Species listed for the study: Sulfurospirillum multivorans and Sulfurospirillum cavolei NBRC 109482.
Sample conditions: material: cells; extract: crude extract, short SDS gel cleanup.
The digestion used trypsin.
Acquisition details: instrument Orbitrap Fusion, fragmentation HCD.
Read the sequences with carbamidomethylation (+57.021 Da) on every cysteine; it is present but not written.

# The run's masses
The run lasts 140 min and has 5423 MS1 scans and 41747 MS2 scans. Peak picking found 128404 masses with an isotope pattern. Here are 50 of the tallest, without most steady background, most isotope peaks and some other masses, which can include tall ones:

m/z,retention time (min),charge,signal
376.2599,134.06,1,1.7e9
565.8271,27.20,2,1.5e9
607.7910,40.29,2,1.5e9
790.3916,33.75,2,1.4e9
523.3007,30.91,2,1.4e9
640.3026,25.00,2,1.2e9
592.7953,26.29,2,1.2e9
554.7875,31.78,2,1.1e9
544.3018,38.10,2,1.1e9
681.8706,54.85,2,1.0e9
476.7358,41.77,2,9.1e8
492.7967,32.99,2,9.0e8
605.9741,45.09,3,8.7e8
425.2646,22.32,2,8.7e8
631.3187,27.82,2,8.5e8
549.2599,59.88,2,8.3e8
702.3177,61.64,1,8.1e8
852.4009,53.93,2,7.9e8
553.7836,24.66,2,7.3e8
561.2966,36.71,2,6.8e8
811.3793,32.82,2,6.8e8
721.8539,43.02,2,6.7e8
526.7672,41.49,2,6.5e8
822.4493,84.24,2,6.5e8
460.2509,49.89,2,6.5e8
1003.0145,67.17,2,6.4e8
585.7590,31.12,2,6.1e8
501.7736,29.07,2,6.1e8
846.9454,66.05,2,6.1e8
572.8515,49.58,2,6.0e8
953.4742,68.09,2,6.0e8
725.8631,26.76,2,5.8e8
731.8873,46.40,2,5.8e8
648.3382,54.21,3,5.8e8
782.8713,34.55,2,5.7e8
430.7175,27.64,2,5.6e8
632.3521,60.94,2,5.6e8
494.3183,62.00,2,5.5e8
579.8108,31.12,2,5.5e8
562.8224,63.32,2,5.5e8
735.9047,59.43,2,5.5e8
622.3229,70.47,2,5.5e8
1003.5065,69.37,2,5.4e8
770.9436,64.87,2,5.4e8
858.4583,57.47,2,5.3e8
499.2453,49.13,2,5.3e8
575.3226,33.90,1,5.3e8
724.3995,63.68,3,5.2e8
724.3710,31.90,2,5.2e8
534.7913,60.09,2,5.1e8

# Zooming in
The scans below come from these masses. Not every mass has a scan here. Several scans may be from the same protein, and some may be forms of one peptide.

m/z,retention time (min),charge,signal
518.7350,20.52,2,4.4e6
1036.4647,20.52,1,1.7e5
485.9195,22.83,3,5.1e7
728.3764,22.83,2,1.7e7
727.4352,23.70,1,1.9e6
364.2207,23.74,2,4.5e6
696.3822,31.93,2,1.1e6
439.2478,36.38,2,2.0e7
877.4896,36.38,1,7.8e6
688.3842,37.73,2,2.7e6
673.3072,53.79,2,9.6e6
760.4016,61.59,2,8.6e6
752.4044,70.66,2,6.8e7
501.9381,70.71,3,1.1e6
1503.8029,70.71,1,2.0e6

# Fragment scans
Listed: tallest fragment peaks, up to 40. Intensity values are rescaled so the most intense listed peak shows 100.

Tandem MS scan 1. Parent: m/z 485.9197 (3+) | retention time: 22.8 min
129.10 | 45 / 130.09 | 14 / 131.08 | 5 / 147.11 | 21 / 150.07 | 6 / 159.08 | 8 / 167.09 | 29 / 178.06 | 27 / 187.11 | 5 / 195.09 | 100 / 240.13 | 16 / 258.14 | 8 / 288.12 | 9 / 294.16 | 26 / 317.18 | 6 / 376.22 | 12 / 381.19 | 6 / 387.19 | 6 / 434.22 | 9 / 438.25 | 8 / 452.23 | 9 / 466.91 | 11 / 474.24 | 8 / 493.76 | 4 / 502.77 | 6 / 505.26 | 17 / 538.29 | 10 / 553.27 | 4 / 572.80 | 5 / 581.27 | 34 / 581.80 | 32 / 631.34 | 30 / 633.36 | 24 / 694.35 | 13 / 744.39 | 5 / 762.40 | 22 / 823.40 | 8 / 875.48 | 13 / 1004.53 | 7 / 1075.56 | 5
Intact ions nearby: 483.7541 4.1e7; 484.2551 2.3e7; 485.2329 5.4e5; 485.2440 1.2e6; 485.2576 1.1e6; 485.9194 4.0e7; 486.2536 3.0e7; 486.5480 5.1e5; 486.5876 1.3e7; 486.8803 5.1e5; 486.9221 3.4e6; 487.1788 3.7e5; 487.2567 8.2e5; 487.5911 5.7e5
Peptide: GHVSAELEKETQK (99%)
Protein: L-lactate permease (SMUL_0863, A0AA86DYY3)
Ions assigned: y1-H2O (129.10), y1-NH3 (130.09), int(SA-CO) (131.08), y1 (147.11), int(SA) (159.08), a2 (167.09), int(VS) (187.11), b2 (195.09), y2-NH3 (258.14), int(SAE) (288.12), b3 (294.16), y5²⁺ (317.18), y3 (376.22), b4 (381.19), int(EKE) (387.19), b5-H2O (434.22), y7²⁺ (438.25), b5 (452.23), y12³⁺ (466.91), y8-H2O²⁺ (493.76), y8²⁺ (502.77), y4 (505.26), y9²⁺ (538.29), a6 (553.27), y10-H2O²⁺ (572.80), b6 (581.27), y10²⁺ (581.80), y11²⁺ (631.34), y5 (633.36), b7 (694.35), y6-H2O (744.39), y6 (762.40), b8 (823.40), y7 (875.48), y8 (1004.53), y9 (1075.56)

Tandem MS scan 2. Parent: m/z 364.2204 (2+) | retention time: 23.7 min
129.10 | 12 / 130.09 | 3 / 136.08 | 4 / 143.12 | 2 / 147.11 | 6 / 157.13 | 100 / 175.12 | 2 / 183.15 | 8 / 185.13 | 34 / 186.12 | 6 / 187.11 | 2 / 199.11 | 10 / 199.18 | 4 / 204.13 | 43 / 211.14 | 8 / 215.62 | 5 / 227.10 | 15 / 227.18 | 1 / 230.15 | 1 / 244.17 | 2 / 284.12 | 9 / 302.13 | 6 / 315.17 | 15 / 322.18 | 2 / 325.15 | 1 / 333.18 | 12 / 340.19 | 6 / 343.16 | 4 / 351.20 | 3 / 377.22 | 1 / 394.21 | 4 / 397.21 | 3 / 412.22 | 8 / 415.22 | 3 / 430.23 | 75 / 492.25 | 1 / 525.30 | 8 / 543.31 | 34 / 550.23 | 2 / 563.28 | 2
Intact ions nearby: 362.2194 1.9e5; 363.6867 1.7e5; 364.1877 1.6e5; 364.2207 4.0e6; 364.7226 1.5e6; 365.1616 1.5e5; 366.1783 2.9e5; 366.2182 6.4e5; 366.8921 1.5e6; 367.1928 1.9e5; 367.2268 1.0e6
Peptide: AILPEGK (99%)
Protein: Periplasmic cytochrome c (SMUL_2524, A0AA86ANS4)
Ions assigned: y1-H2O (129.10), y1-NH3 (130.09), y1 (147.11), a2 (157.13), int(LP-CO) (183.15), b2 (185.13), y2-H2O (186.12), y2-NH3 (187.11), int(PE-CO) (199.11), int(IL-CO) (199.18), y2 (204.13), int(LP) (211.14), y4²⁺ (215.62), int(PE) (227.10), int(IL) (227.18), int(PEG) (284.12), y3-H2O (315.17), int(LPE-H2O) (322.18), y3 (333.18), int(LPE) (340.19), int(LPEG) (397.21), y4-H2O (412.22), y4 (430.23), y5-H2O (525.30), y5 (543.31)

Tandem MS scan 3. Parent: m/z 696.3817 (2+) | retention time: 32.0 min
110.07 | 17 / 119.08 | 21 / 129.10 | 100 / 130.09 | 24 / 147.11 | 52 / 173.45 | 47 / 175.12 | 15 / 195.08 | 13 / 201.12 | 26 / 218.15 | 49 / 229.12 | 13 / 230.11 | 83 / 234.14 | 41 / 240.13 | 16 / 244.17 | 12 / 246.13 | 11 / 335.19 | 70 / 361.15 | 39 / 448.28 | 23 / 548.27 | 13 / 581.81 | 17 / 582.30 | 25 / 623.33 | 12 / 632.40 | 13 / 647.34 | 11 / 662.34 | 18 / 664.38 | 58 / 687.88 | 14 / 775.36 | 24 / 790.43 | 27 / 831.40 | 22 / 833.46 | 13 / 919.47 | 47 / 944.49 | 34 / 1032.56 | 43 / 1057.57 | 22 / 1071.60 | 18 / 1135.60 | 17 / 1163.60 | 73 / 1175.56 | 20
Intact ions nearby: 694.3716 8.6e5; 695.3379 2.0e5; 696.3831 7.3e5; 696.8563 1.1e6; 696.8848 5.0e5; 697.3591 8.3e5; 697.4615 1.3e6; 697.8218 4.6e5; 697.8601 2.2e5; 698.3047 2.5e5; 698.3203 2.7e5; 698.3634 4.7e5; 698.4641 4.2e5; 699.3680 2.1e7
Peptide: KQM(+15.99)ENLALITSK (99%)
Protein: Periplasmic cytochrome c (SMUL_2524, A0AA86ANS4)
Ions assigned: y1-H2O (129.10), y1-NH3 (130.09), y1 (147.11), y2 (234.14), b2-NH3 (240.13), y3 (335.19), y4 (448.28), b11²⁺ (623.33), y6 (632.40), p-CH4SO²⁺ (664.38), b7 (831.40), b8 (944.49), b9 (1057.57), y10-CH4SO (1071.60), y10 (1135.60)
Probable second peptide in the scan: TQMIEKELSDAK [z=2] - y2 (218.15), b2 (230.11), b3 (361.15), y6 (662.34), y7 (790.43), y8 (919.47), y9 (1032.56), y10 (1163.60), b10 (1175.56)

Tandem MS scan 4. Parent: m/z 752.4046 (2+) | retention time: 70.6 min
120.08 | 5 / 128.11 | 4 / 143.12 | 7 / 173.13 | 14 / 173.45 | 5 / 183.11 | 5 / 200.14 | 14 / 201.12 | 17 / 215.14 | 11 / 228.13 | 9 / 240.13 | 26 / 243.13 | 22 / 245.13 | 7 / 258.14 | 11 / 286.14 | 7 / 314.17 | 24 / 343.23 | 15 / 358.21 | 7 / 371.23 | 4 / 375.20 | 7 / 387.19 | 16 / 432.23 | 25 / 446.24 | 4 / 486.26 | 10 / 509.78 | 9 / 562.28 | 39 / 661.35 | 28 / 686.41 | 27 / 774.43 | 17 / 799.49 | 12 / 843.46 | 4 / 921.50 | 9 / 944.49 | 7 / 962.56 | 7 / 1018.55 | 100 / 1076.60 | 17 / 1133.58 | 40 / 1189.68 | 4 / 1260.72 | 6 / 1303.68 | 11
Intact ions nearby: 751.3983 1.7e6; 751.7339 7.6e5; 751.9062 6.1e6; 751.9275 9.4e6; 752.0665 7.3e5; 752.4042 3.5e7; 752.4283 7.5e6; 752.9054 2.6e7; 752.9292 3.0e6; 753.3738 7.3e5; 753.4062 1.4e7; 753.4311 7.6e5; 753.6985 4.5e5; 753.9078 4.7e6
Peptide: VTGIDPFLVGAMAGR (99%)
Protein: L-lactate permease (SMUL_0863, A0AA86DYY3)
Ions assigned: imm. F (120.08), a2 (173.13), b2-H2O (183.11), b2 (201.12), int(VGA) (228.13), b3-H2O (240.13), int(PF) (245.13), b3 (258.14), int(GID) (286.14), a4 (343.23), int(PFL) (358.21), b4 (371.23), int(TGID) (387.19), b5 (486.26), y10²⁺ (509.78), y6 (562.28), y7 (661.35), y8 (774.43), b8 (843.46), y9 (921.50), y10 (1018.55), y11 (1133.58), y13 (1303.68)
Probable second peptide in the scan: IEAINYLPLIESK [z=2] - b2 (243.13), b3 (314.17), y6 (686.41), y7 (799.49), y8 (962.56), y9 (1076.60), y10 (1189.68), y11 (1260.72)

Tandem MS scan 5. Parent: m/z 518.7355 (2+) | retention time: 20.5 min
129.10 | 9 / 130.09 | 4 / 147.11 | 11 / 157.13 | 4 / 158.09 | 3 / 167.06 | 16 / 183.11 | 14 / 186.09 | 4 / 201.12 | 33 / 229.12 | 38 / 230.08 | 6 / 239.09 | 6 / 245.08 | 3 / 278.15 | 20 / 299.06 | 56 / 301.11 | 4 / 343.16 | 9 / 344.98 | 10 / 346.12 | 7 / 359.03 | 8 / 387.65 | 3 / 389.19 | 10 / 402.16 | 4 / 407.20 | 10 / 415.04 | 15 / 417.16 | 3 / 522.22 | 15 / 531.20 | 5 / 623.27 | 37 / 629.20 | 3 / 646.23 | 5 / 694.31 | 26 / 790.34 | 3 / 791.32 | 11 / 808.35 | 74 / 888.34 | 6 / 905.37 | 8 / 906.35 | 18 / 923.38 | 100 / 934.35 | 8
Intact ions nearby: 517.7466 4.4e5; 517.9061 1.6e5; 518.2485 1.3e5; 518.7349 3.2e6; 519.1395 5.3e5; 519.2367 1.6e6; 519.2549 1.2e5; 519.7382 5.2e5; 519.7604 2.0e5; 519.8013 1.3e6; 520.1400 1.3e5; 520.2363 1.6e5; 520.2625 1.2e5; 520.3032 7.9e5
Peptide: IDNATDEMK (99%)
Protein: Periplasmic cytochrome c (SMUL_2524, A0AA86ANS4)
Ions assigned: y1-H2O (129.10), y1-NH3 (130.09), y1 (147.11), int(NA-CO) (158.09), int(NA) (186.09), a2 (201.12), b2 (229.12), int(DN) (230.08), int(DE) (245.08), y2 (278.15), int(DNA) (301.11), b3 (343.16), int(TDE) (346.12), y3-H2O (389.19), int(DNAT) (402.16), y3 (407.20), int(ATDE) (417.16), y4 (522.22), y5 (623.27), y6 (694.31), y7-H2O (790.34), y7-NH3 (791.32), y7 (808.35), y8-H2O (905.37), y8-NH3 (906.35), y8 (923.38)

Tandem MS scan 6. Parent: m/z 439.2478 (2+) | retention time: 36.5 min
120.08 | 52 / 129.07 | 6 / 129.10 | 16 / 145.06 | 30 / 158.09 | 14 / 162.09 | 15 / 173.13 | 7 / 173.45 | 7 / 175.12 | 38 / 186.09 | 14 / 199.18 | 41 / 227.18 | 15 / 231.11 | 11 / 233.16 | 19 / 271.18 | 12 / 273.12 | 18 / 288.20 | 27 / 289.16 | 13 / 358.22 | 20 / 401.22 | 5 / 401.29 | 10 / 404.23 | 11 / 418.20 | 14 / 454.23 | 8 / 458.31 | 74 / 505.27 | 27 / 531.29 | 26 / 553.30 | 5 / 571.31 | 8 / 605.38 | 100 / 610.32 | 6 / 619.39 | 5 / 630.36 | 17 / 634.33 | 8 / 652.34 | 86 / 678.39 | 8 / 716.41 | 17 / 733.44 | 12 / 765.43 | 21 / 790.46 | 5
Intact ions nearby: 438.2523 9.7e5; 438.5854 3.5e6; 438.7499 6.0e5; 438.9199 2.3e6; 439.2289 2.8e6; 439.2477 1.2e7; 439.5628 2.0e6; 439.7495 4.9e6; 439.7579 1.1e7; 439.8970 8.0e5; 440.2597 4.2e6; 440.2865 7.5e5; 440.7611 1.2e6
Peptide: SGQFGIIR (99%)
Protein: L-lactate permease (SMUL_0863, A0AA86DYY3)
Ions assigned: imm. F (120.08), b2 (145.06), y1-NH3 (158.09), y1 (175.12), int(GQ) (186.09), int(II-CO) (199.18), int(II) (227.18), y2-NH3 (271.18), b3 (273.12), y2 (288.20), y3 (401.29), y4 (458.31), y5 (605.38), y6-NH3 (716.41), y6 (733.44), y7 (790.46)
Probable second peptide in the scan: EVKDVIVLENR [z=3] - y2 (289.16), y3 (418.20), y4 (531.29), b5 (571.31), y5 (630.36)

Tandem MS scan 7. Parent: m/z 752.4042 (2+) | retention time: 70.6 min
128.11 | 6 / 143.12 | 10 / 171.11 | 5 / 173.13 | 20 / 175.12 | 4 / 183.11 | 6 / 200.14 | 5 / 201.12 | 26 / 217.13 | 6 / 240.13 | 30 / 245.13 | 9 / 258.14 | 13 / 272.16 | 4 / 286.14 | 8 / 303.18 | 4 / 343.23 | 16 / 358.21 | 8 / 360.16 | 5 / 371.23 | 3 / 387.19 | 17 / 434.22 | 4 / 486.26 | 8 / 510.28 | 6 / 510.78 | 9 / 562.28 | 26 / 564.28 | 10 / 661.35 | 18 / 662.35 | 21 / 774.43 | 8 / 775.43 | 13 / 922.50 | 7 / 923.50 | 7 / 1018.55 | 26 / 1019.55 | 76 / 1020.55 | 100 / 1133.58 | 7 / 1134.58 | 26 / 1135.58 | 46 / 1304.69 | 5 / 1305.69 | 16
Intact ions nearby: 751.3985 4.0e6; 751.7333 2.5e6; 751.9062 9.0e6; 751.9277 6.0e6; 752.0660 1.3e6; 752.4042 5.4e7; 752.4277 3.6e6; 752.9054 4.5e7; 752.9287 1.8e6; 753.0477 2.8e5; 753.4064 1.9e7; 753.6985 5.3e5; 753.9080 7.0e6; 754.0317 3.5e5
The same precursor as scan 4 and at about the same time. Shared peaks include scan 4's b3, b4, b5, y6, y7, y8, y10 and y11.
Peptide: VTGIDPFLVGAMAGR (99%)
Protein: L-lactate permease (SMUL_0863, A0AA86DYY3)
Ions assigned: a2 (173.13), y1 (175.12), b2-H2O (183.11), b2 (201.12), b3-H2O (240.13), b3 (258.14), int(TGI) (272.16), int(GID) (286.14), y3 (303.18), a4 (343.23), int(PFL) (358.21), int(DPF) (360.16), b4 (371.23), int(TGID) (387.19), y4 (434.22), b5 (486.26), y6 (562.28), y7 (661.35), y8 (774.43), y10 (1018.55), y11 (1133.58)

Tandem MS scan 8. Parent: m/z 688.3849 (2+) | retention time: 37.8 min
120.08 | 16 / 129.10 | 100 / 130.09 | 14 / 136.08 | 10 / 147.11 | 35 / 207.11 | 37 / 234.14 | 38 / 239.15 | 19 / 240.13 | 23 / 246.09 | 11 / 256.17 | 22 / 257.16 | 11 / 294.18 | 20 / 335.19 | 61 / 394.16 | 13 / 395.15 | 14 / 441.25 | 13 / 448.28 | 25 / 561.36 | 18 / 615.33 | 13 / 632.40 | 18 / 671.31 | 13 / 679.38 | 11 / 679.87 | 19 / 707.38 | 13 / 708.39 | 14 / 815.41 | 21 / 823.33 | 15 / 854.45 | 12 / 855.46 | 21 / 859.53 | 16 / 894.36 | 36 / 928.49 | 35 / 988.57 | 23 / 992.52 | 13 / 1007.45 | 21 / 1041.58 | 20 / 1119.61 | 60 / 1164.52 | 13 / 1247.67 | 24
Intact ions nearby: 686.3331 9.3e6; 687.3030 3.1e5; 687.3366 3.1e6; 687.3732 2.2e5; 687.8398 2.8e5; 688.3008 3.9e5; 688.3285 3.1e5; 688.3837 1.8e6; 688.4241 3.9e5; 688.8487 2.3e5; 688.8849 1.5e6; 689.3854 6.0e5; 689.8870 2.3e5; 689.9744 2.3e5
Against scan 3, this peptide measures about 15.99 Da lighter. Recurring here: scan 3's y1, y2, y3, y4 and y6. Shifted by that mass, divided by the ion's charge: scan 3's b7 to 815.41, b8 to 928.49, b9 to 1041.58, b11²⁺ to 615.33, y10 to 1119.61.
Peptide: KQMENLALITSK (99%)
Protein: Periplasmic cytochrome c (SMUL_2524, A0AA86ANS4)
Ions assigned: y1-H2O (129.10), y1-NH3 (130.09), y1 (147.11), y2 (234.14), b2-H2O (239.15), b2-NH3 (240.13), b2 (257.16), y3 (335.19), y4 (448.28), y5 (561.36), b11²⁺ (615.33), y6 (632.40), p-H2O²⁺ (679.38), p-NH3²⁺ (679.87), b7 (815.41), y8 (859.53), b8 (928.49), y9 (988.57), b9 (1041.58), y10 (1119.61), y11 (1247.67)

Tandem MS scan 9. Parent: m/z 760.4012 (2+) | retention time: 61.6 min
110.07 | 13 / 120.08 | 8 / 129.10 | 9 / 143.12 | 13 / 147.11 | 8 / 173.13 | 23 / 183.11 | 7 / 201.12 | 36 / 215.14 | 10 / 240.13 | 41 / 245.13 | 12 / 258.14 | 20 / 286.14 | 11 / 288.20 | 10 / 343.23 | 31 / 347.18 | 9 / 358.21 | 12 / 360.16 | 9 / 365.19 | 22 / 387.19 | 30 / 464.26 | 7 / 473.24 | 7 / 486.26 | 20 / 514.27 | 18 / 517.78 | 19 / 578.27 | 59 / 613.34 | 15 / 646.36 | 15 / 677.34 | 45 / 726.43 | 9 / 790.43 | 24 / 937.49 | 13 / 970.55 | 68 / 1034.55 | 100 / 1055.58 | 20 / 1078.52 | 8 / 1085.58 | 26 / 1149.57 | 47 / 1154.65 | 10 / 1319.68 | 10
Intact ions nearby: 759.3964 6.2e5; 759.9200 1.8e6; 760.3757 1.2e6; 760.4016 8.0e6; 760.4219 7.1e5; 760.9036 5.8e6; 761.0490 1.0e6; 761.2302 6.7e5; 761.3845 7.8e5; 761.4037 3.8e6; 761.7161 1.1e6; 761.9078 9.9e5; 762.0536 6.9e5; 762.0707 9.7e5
Relative to scan 4, the neutral mass is about 15.99 Da heavier. Shared peaks include scan 4's b2, b3 and b5. Moved by the same mass: that scan's y6 to 578.27, y7 to 677.34, y8 to 790.43, y9 to 937.49, y10 to 1034.55.
Peptide: VTGIDPFLVGAM(+15.99)AGR (99%)
Protein: L-lactate permease (SMUL_0863, A0AA86DYY3)
Ions assigned: imm. F (120.08), a2 (173.13), b2-H2O (183.11), b2 (201.12), b3-H2O (240.13), int(PF) (245.13), b3 (258.14), int(GID) (286.14), int(PFL) (358.21), int(DPF) (360.16), int(TGID) (387.19), int(IDPF) (473.24), b5 (486.26), y6-CH4SO (514.27), y10²⁺ (517.78), y6 (578.27), y7-CH4SO (613.34), y7 (677.34), y8-CH4SO (726.43), y8 (790.43), y9 (937.49), y10-CH4SO (970.55), y10 (1034.55), y11-CH4SO (1085.58), y11 (1149.57), y13 (1319.68)

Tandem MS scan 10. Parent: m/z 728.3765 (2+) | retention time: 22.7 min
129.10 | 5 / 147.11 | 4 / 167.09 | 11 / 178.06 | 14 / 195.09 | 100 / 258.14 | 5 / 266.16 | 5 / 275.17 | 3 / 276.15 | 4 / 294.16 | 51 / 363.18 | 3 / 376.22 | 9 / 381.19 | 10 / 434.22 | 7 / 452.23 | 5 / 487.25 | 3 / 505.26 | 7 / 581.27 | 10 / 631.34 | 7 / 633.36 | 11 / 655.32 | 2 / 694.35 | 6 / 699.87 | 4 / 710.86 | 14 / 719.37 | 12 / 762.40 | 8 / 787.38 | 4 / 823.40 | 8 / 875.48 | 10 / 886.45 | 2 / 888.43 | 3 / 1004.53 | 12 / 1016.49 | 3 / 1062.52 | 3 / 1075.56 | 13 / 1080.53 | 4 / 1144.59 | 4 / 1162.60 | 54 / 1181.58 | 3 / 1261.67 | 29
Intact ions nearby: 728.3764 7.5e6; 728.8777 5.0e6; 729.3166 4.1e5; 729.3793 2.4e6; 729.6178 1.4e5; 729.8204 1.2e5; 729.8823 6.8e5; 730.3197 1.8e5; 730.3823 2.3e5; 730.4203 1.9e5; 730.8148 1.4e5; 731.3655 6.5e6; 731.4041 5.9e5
The same neutral mass as scan 1, in a different charge state and at about the same time. Recurring here: that scan's y3, y4, y5, y6, y7, y8, y9 and y11²⁺.
Peptide: GHVSAELEKETQK (99%)
Protein: L-lactate permease (SMUL_0863, A0AA86DYY3)
Ions assigned: y1-H2O (129.10), y1 (147.11), a2 (167.09), b2 (195.09), y2-NH3 (258.14), a3 (266.16), y2 (275.17), b3-H2O (276.15), b3 (294.16), b4-H2O (363.18), y3 (376.22), b4 (381.19), b5-H2O (434.22), b5 (452.23), y4-H2O (487.25), y4 (505.26), b6 (581.27), y11²⁺ (631.34), y5 (633.36), b12²⁺ (655.32), b7 (694.35), y12²⁺ (699.87), p-H2O²⁺ (719.37), y6 (762.40), b8 (823.40), y7 (875.48), y8 (1004.53), b10-H2O (1062.52), y9 (1075.56), b10 (1080.53), y10-H2O (1144.59), y10 (1162.60), b11 (1181.58), y11 (1261.67)

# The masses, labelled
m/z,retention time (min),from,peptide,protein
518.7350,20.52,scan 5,IDNATDEMK,Periplasmic cytochrome c (A0AA86ANS4)
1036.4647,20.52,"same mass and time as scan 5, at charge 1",IDNATDEMK,Periplasmic cytochrome c (A0AA86ANS4)
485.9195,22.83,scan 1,GHVSAELEKETQK,L-lactate permease (A0AA86DYY3)
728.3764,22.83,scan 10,GHVSAELEKETQK,L-lactate permease (A0AA86DYY3)
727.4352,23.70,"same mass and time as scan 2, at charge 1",AILPEGK,Periplasmic cytochrome c (A0AA86ANS4)
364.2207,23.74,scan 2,AILPEGK,Periplasmic cytochrome c (A0AA86ANS4)
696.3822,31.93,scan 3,KQM(+15.99)ENLALITSK,Periplasmic cytochrome c (A0AA86ANS4)
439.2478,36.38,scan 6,SGQFGIIR,L-lactate permease (A0AA86DYY3)
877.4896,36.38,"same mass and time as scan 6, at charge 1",SGQFGIIR,L-lactate permease (A0AA86DYY3)
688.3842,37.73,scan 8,KQMENLALITSK,Periplasmic cytochrome c (A0AA86ANS4)
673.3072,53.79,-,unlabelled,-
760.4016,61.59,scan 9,VTGIDPFLVGAM(+15.99)AGR,L-lactate permease (A0AA86DYY3)
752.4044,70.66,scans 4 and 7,VTGIDPFLVGAMAGR,L-lactate permease (A0AA86DYY3)
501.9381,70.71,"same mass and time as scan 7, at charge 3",VTGIDPFLVGAMAGR,L-lactate permease (A0AA86DYY3)
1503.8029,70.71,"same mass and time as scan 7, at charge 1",VTGIDPFLVGAMAGR,L-lactate permease (A0AA86DYY3)

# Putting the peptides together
- Scans 1, 4, 6, 7, 9 and 10: 3 peptides of L-lactate permease (SMUL_0863, A0AA86DYY3). These scans cover residues 98-105, 184-198 and 278-290 of its 549 residues.
- Scans 2, 3, 5 and 8: 3 peptides of Periplasmic cytochrome c (SMUL_2524, A0AA86ANS4). These scans cover residues 74-92 and 94-102 of its 134 residues.